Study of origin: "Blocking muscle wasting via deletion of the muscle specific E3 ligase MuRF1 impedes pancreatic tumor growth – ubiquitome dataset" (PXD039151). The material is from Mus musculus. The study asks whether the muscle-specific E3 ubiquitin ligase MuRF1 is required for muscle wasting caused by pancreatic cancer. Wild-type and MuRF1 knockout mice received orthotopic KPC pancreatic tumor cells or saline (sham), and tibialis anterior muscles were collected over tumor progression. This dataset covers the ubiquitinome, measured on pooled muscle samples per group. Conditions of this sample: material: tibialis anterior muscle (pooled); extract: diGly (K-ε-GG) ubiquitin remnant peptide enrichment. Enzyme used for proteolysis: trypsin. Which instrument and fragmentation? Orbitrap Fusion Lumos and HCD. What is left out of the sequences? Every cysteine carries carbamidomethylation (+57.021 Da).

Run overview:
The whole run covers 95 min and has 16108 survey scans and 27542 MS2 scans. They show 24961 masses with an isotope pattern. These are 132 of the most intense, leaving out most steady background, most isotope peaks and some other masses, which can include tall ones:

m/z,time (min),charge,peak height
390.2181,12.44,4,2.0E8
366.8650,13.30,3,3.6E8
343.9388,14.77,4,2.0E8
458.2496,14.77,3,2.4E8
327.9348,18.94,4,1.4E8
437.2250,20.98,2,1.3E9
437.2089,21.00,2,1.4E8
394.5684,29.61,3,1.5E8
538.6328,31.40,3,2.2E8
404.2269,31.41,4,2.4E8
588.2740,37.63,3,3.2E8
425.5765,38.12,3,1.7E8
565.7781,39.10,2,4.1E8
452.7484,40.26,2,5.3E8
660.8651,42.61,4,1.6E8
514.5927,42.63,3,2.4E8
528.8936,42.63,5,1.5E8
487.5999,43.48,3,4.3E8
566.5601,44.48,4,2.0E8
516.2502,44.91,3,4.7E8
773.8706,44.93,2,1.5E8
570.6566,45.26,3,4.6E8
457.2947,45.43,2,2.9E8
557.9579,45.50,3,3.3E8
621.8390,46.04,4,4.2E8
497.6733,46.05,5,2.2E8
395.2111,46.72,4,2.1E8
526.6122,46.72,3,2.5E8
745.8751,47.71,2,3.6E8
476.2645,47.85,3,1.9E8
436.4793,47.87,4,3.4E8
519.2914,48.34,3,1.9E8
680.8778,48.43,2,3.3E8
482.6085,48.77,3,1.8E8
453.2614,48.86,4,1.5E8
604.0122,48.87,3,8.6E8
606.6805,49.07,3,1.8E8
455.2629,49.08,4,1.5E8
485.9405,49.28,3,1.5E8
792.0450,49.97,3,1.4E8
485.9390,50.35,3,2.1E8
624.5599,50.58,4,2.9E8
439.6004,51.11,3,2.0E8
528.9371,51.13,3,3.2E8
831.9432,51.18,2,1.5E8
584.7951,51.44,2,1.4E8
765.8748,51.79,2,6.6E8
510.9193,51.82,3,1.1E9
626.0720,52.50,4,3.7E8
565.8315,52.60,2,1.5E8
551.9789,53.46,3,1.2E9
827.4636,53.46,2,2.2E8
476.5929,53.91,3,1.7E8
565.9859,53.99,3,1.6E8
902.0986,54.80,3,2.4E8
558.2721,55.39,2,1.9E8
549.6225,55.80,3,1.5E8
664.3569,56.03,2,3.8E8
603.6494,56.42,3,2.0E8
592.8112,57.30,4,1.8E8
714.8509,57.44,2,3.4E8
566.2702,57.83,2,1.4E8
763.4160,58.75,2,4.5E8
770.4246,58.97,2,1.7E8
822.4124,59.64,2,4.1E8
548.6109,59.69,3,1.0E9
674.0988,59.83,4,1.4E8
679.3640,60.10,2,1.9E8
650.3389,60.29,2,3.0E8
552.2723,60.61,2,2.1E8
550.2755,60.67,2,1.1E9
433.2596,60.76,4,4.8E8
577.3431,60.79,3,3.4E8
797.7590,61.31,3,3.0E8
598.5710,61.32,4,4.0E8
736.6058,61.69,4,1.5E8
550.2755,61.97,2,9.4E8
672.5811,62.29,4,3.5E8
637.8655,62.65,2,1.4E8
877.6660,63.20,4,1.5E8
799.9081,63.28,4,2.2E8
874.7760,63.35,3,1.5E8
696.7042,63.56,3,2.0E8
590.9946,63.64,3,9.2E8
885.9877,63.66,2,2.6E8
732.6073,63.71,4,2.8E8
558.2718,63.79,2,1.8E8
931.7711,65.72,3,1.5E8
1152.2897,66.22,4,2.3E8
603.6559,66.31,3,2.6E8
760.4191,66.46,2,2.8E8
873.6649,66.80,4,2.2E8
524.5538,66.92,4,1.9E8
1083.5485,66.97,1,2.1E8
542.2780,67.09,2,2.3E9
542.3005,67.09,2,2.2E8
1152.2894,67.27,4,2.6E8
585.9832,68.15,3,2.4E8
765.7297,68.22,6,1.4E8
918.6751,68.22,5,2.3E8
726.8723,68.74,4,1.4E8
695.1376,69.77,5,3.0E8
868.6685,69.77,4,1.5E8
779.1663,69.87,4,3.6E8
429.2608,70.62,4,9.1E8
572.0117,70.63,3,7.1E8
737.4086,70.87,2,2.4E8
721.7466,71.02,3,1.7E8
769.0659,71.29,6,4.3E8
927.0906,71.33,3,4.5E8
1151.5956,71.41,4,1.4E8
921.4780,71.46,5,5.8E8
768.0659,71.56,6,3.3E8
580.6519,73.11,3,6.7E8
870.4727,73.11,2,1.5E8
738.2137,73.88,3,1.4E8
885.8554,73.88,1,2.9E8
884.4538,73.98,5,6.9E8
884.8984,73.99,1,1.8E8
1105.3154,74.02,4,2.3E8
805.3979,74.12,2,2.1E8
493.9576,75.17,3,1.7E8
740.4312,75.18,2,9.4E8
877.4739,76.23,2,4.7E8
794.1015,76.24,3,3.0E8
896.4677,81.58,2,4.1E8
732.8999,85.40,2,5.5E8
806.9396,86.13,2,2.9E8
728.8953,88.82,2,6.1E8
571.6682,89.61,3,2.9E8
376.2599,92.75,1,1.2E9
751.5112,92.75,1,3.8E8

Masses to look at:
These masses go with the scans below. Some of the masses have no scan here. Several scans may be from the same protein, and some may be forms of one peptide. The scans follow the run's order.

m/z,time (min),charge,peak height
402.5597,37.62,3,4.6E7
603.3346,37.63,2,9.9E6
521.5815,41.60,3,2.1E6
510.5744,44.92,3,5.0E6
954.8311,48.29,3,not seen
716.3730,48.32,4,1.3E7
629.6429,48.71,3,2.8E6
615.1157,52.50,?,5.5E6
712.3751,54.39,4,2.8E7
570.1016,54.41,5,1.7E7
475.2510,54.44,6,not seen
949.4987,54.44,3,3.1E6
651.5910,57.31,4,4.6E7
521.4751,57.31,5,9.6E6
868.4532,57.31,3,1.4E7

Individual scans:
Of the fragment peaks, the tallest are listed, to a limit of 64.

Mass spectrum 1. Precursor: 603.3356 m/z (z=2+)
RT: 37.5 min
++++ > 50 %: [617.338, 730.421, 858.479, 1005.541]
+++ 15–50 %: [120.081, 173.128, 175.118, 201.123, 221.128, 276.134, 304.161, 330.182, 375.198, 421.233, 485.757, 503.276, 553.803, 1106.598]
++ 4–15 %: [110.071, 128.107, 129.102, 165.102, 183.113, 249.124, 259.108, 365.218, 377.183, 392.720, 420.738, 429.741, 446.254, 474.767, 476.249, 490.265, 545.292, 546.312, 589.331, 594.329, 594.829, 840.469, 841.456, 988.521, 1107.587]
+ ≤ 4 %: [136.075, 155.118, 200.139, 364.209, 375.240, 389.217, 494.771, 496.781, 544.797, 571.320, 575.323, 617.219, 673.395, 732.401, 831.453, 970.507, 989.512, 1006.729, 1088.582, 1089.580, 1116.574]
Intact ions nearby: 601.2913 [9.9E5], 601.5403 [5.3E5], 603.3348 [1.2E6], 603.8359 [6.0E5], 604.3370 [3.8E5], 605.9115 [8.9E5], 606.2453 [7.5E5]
Rank 1: VTFQLK(gg)AER
Chance of being right: 99%
Source protein: Myosin-4 (Myh4, Q5SX39) (or a close relative)
Interpreted peaks:
120.081 → immonium F
173.128 → a(2)
175.118 → y(1)
183.113 → b(2)-H2O
201.123 → b(2)
221.128 → int(TF-CO)
249.124 → int(TF)
276.134 → int(FQ)
304.161 → y(2)
330.182 → b(3)-H2O
375.198 → y(3)
377.183 → int(TFQ)
389.217 → int(FQL)
420.738 → y(6)-H2O^2+
421.233 → y(6)-NH3^2+
429.741 → y(6)^2+
476.249 → b(4)
490.265 → int(TFQL)
494.771 → y(7)-NH3^2+
503.276 → y(7)^2+
544.797 → y(8)-H2O^2+
545.292 → y(8)-NH3^2+
553.803 → y(8)^2+
571.320 → b(5)-H2O
589.331 → b(5)
594.329 → precursor-H2O^2+
594.829 → precursor-NH3^2+
617.338 → y(4)
730.421 → y(5)
840.469 → y(6)-H2O
841.456 → y(6)-NH3
858.479 → y(6)
988.521 → y(7)-NH3
1005.541 → y(7)
1088.582 → y(8)-H2O
1089.580 → y(8)-NH3
1106.598 → y(8)

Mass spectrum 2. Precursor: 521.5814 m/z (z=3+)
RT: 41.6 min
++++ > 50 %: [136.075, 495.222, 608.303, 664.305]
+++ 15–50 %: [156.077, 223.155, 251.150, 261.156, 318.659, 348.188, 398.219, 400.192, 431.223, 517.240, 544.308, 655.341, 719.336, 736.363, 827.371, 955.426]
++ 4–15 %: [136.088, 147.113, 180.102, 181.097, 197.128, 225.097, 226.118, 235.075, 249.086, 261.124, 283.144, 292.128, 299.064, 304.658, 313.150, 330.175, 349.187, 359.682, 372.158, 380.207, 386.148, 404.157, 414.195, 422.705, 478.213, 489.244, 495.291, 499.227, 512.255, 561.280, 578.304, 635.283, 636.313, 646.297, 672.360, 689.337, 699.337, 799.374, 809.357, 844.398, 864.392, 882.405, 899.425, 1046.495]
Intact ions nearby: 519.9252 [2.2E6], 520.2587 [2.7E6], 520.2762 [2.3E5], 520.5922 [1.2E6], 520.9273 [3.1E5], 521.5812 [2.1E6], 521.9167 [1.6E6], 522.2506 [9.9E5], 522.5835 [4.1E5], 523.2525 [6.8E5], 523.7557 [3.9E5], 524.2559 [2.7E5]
Rank 1: SYH(ox)IFYQIM(ox)SNK
Chance of being right: 70%
Source protein: Myosin-4 (Myh4, Q5SX39) (or a close relative), if the peptide is right
Interpreted peaks:
136.075 → immonium Y
147.113 → y(1)
235.075 → int(M(ox)S)
261.156 → y(2)
292.128 → int(YQ)
304.658 → y(5)^2+
330.175 → y(3)-H2O
348.188 → y(3)
359.682 → y(6)-H2O^2+
386.148 → b(3)-H2O
404.157 → b(3)
414.195 → b(6)^2+
431.223 → y(4)-CH4SO
478.213 → b(7)^2+
489.244 → a(4)
495.222 → y(4)
499.227 → b(4)-H2O
517.240 → b(4)
544.308 → y(5)-CH4SO
608.303 → y(5)
636.313 → a(5)
646.297 → b(5)-H2O
664.305 → b(5)
719.336 → y(6)-NH3
736.363 → y(6)
799.374 → a(6)
809.357 → b(6)-H2O
827.371 → b(6)
882.405 → y(7)-NH3
899.425 → y(7)
955.426 → b(7)
1046.495 → y(8)

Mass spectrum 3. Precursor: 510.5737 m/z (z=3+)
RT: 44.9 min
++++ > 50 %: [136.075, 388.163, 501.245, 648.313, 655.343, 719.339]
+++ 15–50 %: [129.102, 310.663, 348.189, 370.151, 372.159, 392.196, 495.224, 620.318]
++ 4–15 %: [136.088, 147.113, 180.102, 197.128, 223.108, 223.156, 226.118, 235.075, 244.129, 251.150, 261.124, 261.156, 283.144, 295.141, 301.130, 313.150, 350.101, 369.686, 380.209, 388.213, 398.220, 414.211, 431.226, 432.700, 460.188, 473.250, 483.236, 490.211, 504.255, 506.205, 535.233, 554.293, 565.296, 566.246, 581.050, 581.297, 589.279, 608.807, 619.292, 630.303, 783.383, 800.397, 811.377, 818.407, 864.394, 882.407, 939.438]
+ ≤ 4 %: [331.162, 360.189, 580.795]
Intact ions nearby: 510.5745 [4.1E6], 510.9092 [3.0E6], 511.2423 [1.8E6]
Rank 1: SYHIFYQ(-nh3)IM(ox)SNK
Chance of being right: 65%
Source protein: Myosin-4 (Myh4, Q5SX39) (or a close relative), if the peptide is right
Interpreted peaks:
129.102 → y(1)-H2O
136.075 → immonium Y
147.113 → y(1)
223.108 → a(2)
223.156 → int(HI-CO)
235.075 → int(M(ox)S)
244.129 → y(2)-NH3
251.150 → int(HI)
261.156 → y(2)
301.130 → int(YH)
331.162 → y(3)-NH3
348.189 → y(3)
370.151 → b(3)-H2O
372.159 → int(Q(-nh3)IM(ox))
388.163 → b(3)
398.220 → int(HIF)
414.211 → int(YHI)
431.226 → y(4)-CH4SO
432.700 → y(7)-H2O^2+
473.250 → a(4)
483.236 → b(4)-H2O
495.224 → y(4)
501.245 → b(4)
620.318 → a(5)
630.303 → b(5)-H2O
648.313 → b(5)
655.343 → y(6)-CH4SO
719.339 → y(6)
783.383 → a(6)
811.377 → b(6)
818.407 → y(7)-CH4SO
864.394 → y(7)-H2O
882.407 → y(7)

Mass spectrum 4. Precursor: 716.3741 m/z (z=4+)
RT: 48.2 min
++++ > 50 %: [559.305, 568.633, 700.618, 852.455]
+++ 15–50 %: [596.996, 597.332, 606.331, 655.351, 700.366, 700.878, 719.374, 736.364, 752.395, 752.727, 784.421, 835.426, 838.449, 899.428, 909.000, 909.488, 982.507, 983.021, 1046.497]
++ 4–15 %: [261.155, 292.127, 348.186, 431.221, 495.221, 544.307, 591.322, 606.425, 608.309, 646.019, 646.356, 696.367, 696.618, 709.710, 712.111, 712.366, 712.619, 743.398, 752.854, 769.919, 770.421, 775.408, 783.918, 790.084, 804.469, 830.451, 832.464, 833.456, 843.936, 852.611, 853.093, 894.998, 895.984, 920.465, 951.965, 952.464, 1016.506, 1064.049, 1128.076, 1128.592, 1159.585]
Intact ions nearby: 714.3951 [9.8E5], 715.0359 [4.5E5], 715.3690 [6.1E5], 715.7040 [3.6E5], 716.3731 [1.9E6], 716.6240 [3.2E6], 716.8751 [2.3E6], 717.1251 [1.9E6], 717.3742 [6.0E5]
Rank 1: SRVTFQLKAERSYHIFYQIM(ox)SNK
Chance of being right: 99%
Source protein: Myosin-4 (Myh4, Q5SX39) (or a close relative)
Interpreted peaks:
261.155 → y(2)
292.127 → int(YQ)
348.186 → y(3)
431.221 → y(4)-CH4SO
495.221 → y(4)
544.307 → y(5)-CH4SO
568.633 → b(14)^3+
591.322 → b(5)
606.331 → b(15)^3+
608.309 → y(5)
655.351 → b(16)^3+
709.710 → b(17)^3+
712.111 → precursor-NH3^4+
712.366 → precursor-NH3^4+ isotope
712.619 → precursor-NH3^4+ 2nd isotope
719.374 → b(6)
736.364 → y(6)
752.395 → b(18)^3+
752.727 → b(18)^3+ isotope
775.408 → b(13)-NH3^2+
783.918 → b(13)^2+
784.421 → b(13)^2+ isotope
790.084 → b(19)^3+
804.469 → a(7)
832.464 → b(7)
835.426 → y(7)-CH4SO
843.936 → b(14)-NH3^2+
852.455 → b(14)^2+
899.428 → y(7)
909.000 → b(15)^2+
951.965 → y(15)^2+
952.464 → y(15)^2+ isotope
1046.497 → y(8)
1064.049 → b(17)^2+
1128.076 → b(18)^2+
1159.585 → y(9)

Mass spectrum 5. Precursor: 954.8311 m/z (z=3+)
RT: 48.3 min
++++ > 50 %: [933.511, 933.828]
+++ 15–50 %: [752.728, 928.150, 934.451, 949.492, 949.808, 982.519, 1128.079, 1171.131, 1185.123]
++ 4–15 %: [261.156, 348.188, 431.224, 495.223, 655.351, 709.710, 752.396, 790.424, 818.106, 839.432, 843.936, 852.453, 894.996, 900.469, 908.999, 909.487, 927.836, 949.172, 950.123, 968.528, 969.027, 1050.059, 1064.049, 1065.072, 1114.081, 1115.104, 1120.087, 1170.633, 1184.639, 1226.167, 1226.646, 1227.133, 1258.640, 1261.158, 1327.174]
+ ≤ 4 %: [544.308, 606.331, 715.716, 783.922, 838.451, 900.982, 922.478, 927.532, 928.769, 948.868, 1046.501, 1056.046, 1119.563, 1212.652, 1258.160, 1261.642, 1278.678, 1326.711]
Same neutral mass as scan 4, at another charge and at about the same time. Recurring here: that scan's b(14)^2+, b(15)^2+, b(17)^2+, b(18)^2+, y(2), y(3), y(4) and y(8).
Rank 1: SRVTFQLKAERSYHIFYQIM(ox)SNK
Chance of being right: 90%
Source protein: Myosin-4 (Myh4, Q5SX39) (or a close relative)
Interpreted peaks:
261.156 → y(2)
348.188 → y(3)
431.224 → y(4)-CH4SO
495.223 → y(4)
544.308 → y(5)-CH4SO
783.922 → b(13)^2+
843.936 → b(14)-NH3^2+
852.453 → b(14)^2+
900.469 → b(15)-NH3^2+
908.999 → b(15)^2+
949.172 → precursor-NH3^3+
982.519 → b(16)^2+
1046.501 → y(8)
1064.049 → b(17)^2+
1119.563 → b(18)-NH3^2+
1128.079 → b(18)^2+
1184.639 → b(19)^2+
1258.160 → b(20)^2+

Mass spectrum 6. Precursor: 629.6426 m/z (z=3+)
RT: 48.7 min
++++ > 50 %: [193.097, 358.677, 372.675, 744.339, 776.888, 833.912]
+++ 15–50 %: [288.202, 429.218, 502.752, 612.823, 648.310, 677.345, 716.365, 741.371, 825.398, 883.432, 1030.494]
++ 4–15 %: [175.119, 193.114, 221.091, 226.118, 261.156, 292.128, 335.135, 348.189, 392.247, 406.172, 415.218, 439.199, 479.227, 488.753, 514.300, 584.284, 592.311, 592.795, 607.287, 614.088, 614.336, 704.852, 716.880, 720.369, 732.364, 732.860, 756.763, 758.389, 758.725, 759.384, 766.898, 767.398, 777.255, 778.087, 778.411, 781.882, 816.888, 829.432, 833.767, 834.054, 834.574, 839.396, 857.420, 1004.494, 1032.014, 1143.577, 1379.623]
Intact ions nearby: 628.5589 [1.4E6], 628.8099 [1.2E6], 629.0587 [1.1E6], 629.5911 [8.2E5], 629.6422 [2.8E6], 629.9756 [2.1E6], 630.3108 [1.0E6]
Rank 1: AERSYHIFYQIMSNK
Chance of being right: 99%
Source protein: Myosin-4 (Myh4, Q5SX39) (or a close relative)
Interpreted peaks:
261.156 → y(2)
348.189 → y(3)
372.675 → b(6)^2+
429.218 → b(7)^2+
439.199 → int(FYQ)
479.227 → y(4)
502.752 → b(8)^2+
584.284 → b(9)^2+
592.311 → y(5)
607.287 → b(5)
648.310 → b(10)^2+
704.852 → b(11)^2+
720.369 → y(6)
744.339 → b(6)
829.432 → a(7)
857.420 → b(7)
883.432 → y(7)
1004.494 → b(8)
1030.494 → y(8)
1143.577 → y(9)

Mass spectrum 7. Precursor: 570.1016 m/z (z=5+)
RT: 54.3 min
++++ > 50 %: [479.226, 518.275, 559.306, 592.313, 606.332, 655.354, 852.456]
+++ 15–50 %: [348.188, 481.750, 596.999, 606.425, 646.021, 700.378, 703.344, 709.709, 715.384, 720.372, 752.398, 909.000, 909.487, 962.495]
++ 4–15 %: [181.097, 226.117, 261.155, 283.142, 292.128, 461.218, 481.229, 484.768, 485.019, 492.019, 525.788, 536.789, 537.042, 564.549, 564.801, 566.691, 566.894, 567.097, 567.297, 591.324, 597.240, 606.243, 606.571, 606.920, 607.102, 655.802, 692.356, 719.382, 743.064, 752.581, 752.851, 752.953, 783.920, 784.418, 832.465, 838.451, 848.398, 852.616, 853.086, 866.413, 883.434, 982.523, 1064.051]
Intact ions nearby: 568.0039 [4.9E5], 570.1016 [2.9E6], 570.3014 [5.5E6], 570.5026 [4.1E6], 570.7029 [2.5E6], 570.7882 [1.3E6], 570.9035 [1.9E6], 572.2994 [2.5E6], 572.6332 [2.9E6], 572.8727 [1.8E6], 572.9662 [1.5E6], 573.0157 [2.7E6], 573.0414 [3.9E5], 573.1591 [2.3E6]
Compared with scan 4, the neutral mass is about 16.00 Da lighter. Recurring here: that scan's b(15)^2+, b(15)^3+, b(16)^3+, b(17)^2+, b(17)^3+, b(18)^3+, y(2) and y(3). Shifted by that mass: scan 4's y(4) to 479.226, y(5) to 592.313, y(6) to 720.372, y(7) to 883.434.
Rank 1: SRVTFQLKAERSYHIFYQIMSNK
Chance of being right: 99%
Source protein: Myosin-4 (Myh4, Q5SX39) (or a close relative)
Interpreted peaks:
261.155 → y(2)
292.128 → int(YQ)
348.188 → y(3)
461.218 → y(4)-H2O
479.226 → y(4)
566.691 → precursor-NH3^5+
566.894 → precursor-NH3^5+ isotope
567.097 → precursor-NH3^5+ 2nd isotope
567.297 → precursor-NH3^5+ 3rd isotope
591.324 → b(5)
592.313 → y(5)
606.332 → b(15)^3+
655.354 → b(16)^3+
703.344 → y(6)-NH3
709.709 → b(17)^3+
719.382 → b(6)
720.372 → y(6)
752.398 → b(18)^3+
783.920 → b(13)^2+
784.418 → b(13)^2+ isotope
832.465 → b(7)
852.456 → b(14)^2+
866.413 → y(7)-NH3
883.434 → y(7)
909.000 → b(15)^2+
982.523 → b(16)^2+
1064.051 → b(17)^2+

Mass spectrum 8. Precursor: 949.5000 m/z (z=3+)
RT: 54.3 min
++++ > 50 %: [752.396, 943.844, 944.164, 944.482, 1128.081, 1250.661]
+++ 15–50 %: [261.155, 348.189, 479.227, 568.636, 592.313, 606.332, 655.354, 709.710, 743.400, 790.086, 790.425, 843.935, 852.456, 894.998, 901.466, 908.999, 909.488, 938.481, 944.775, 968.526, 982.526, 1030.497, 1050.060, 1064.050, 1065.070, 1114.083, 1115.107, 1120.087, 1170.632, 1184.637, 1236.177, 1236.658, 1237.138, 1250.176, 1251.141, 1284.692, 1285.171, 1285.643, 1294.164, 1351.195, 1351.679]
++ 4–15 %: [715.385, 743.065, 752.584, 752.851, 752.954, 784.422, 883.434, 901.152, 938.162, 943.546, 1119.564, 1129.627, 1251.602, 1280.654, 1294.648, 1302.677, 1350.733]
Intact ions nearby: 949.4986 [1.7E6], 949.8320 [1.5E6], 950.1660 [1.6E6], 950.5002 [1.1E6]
Same neutral mass as scan 7, at another charge and at about the same time. The peaks in common include that scan's b(15)^2+, b(16)^2+, b(17)^2+, y(2), y(3), y(4), y(5) and y(7).
Rank 1: SRVTFQLKAERSYHIFYQIMSNK
Chance of being right: 90%
Source protein: Myosin-4 (Myh4, Q5SX39) (or a close relative)
Interpreted peaks:
261.155 → y(2)
348.189 → y(3)
479.227 → y(4)
592.313 → y(5)
843.935 → y(13)^2+
852.456 → b(14)^2+
883.434 → y(7)
908.999 → b(15)^2+
943.546 → b(8)-NH3
982.526 → b(16)^2+
1030.497 → y(8)
1064.050 → b(17)^2+
1119.564 → b(18)-NH3^2+
1120.087 → y(18)-NH3^2+
1128.081 → b(18)^2+
1184.637 → b(19)^2+
1250.176 → b(20)^2+
1280.654 → y(10)
1285.171 → b(21)-NH3^2+

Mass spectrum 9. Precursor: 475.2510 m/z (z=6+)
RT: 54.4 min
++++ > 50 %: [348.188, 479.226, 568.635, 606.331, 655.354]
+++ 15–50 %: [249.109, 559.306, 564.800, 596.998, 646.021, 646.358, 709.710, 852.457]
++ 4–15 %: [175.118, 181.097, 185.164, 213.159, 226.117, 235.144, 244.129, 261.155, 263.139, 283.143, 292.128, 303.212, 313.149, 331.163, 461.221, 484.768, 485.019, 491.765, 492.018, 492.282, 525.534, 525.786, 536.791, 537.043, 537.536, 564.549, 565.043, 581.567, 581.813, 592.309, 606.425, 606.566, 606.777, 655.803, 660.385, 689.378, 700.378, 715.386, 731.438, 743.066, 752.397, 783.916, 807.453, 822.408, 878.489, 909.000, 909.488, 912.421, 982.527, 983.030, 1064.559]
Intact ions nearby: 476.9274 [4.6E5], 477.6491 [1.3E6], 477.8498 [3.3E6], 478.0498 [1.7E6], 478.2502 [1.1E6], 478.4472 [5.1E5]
Same neutral mass as scan 7, in a different charge state and at about the same time. The peaks in common include that scan's b(16)^2+, b(16)^3+, b(17)^3+, b(18)^3+, y(2), y(3), y(4) and y(5).
Rank 1: SRVTFQLKAERSYHIFYQIMSNK
Chance of being right: 90%
Source protein: Myosin-4 (Myh4, Q5SX39) (or a close relative)
Interpreted peaks:
244.129 → y(2)-NH3
261.155 → y(2)
292.128 → int(YQ)
331.163 → y(3)-NH3
348.188 → y(3)
461.221 → y(4)-H2O
479.226 → y(4)
568.635 → b(14)^3+
592.309 → y(5)
606.331 → b(15)^3+
655.354 → b(16)^3+
709.710 → b(17)^3+
752.397 → b(18)^3+
783.916 → b(13)^2+
852.457 → b(14)^2+
909.000 → b(15)^2+
982.527 → b(16)^2+
983.030 → b(16)^2+ isotope
1064.559 → y(17)^2+

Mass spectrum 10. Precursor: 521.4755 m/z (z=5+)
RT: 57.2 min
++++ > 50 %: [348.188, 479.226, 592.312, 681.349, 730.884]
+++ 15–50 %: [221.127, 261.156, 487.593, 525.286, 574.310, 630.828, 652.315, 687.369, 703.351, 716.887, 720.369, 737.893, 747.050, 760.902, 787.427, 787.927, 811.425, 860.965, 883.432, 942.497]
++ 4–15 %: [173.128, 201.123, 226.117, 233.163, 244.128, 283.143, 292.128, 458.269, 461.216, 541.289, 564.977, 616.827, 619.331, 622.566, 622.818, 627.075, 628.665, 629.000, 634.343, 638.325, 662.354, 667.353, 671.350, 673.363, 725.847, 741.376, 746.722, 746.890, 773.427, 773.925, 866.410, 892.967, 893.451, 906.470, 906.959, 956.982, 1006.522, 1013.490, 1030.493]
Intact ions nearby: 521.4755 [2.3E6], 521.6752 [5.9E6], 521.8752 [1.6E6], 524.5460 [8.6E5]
Relative to scan 9, this peptide measures about 243.12 Da lighter. Shared peaks include that scan's y(2), y(4) and y(5). Moved by the same mass, divided by the ion's charge: scan 9's b(13)^2+ to 662.354 (b(11)^2+ here), b(14)^2+ to 730.884 (b(12)^2+ here), b(14)^3+ to 487.593 (b(12)^3+ here), b(15)^2+ to 787.427 (b(13)^2+ here), b(15)^3+ to 525.286 (b(13)^3+ here).
Rank 1: VTFQLKAERSYHIFYQIMSNK
Chance of being right: 99%
Source protein: Myosin-4 (Myh4, Q5SX39) (or a close relative)
Interpreted peaks:
173.128 → a(2)
201.123 → b(2)
244.128 → y(2)-NH3
261.156 → y(2)
292.128 → int(YQ)
348.188 → b(3)
461.216 → y(4)-H2O
479.226 → y(4)
487.593 → b(12)^3+
525.286 → b(13)^3+
574.310 → b(14)^3+
592.312 → y(5)
628.665 → b(15)^3+
629.000 → b(15)^3+ isotope
662.354 → b(11)^2+
671.350 → b(16)^3+
703.351 → y(6)-NH3
720.369 → y(6)
730.884 → b(12)^2+
787.427 → b(13)^2+
787.927 → b(13)^2+ isotope
860.965 → b(14)^2+
866.410 → y(7)-NH3
883.432 → y(7)
942.497 → b(15)^2+
1006.522 → b(16)^2+
1030.493 → y(8)

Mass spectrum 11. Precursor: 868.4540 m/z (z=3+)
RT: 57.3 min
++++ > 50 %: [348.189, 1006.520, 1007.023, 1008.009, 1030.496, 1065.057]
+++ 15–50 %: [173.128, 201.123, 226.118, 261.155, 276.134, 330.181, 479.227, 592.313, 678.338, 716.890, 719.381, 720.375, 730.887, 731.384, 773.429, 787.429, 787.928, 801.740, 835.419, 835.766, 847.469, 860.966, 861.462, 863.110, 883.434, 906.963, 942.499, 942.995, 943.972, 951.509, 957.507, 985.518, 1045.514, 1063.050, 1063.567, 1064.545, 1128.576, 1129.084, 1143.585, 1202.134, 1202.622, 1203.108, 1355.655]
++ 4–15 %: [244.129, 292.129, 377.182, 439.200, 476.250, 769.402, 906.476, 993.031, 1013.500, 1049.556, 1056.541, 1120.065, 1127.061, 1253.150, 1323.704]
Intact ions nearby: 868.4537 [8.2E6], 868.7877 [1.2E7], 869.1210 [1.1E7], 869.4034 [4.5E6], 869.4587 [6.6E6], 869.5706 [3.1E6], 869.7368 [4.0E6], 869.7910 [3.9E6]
Same neutral mass as scan 10, in a different charge state and at about the same time. Shared peaks include scan 10's b(15)^2+, b(16)^2+, y(2), y(4), y(5), y(6), y(7) and y(8).
Rank 1: VTFQLKAERSYHIFYQIMSNK
Chance of being right: 99%
Source protein: Myosin-4 (Myh4, Q5SX39) (or a close relative)
Interpreted peaks:
173.128 → a(2)
201.123 → b(2)
244.129 → y(2)-NH3
261.155 → y(2)
276.134 → int(FQ)
292.129 → int(YQ)
330.181 → b(3)-H2O
348.189 → b(3)
377.182 → int(TFQ)
439.200 → int(FYQ)
476.250 → b(4)
479.227 → y(4)
592.313 → y(5)
720.375 → y(6)
730.887 → b(12)^2+
731.384 → b(12)^2+ isotope
787.429 → b(13)^2+
787.928 → b(13)^2+ isotope
835.419 → y(13)-NH3^2+
860.966 → b(14)^2+
861.462 → b(14)^2+ isotope
883.434 → y(7)
942.499 → b(15)^2+
942.995 → b(15)^2+ isotope
943.972 → y(15)^2+
1006.520 → b(16)^2+
1007.023 → b(16)^2+ isotope
1008.009 → y(16)^2+
1030.496 → y(8)
1063.050 → b(17)^2+
1064.545 → y(17)^2+
1120.065 → b(18)-NH3^2+
1128.576 → b(18)^2+
1129.084 → b(18)^2+ isotope
1143.585 → y(9)
1202.134 → y(19)^2+
1323.704 → b(11)

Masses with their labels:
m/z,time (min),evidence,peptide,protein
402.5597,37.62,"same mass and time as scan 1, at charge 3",VTFQLK(gg)AER,Myh4 (or a close relative)
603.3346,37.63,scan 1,VTFQLK(gg)AER,Myh4 (or a close relative)
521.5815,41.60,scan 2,SYH(ox)IFYQIM(ox)SNK (uncertain),"Myh4 (or a close relative), if the peptide is right"
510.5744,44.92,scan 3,SYHIFYQ(-nh3)IM(ox)SNK (uncertain),"Myh4 (or a close relative), if the peptide is right"
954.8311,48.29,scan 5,SRVTFQLKAERSYHIFYQIM(ox)SNK,Myh4 (or a close relative)
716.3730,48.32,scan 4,SRVTFQLKAERSYHIFYQIM(ox)SNK,Myh4 (or a close relative)
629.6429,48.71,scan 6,AERSYHIFYQIMSNK,Myh4 (or a close relative)
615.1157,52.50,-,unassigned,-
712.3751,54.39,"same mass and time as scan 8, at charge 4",SRVTFQLKAERSYHIFYQIMSNK,Myh4 (or a close relative)
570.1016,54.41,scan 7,SRVTFQLKAERSYHIFYQIMSNK,Myh4 (or a close relative)
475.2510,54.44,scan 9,SRVTFQLKAERSYHIFYQIMSNK,Myh4 (or a close relative)
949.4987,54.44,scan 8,SRVTFQLKAERSYHIFYQIMSNK,Myh4 (or a close relative)
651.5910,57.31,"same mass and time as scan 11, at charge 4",VTFQLKAERSYHIFYQIMSNK,Myh4 (or a close relative)
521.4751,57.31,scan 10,VTFQLKAERSYHIFYQIMSNK,Myh4 (or a close relative)
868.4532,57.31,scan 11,VTFQLKAERSYHIFYQIMSNK,Myh4 (or a close relative)

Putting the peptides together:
- Scans 1, 4, 5, 6, 7, 8, 9, 10 and 11: 4 peptides of Myosin-4 (Myh4, Q5SX39). These scans cover residues 274-296 of its 1939 residues. Each could also come from a close relative. Scans 2 and 3 may belong here too.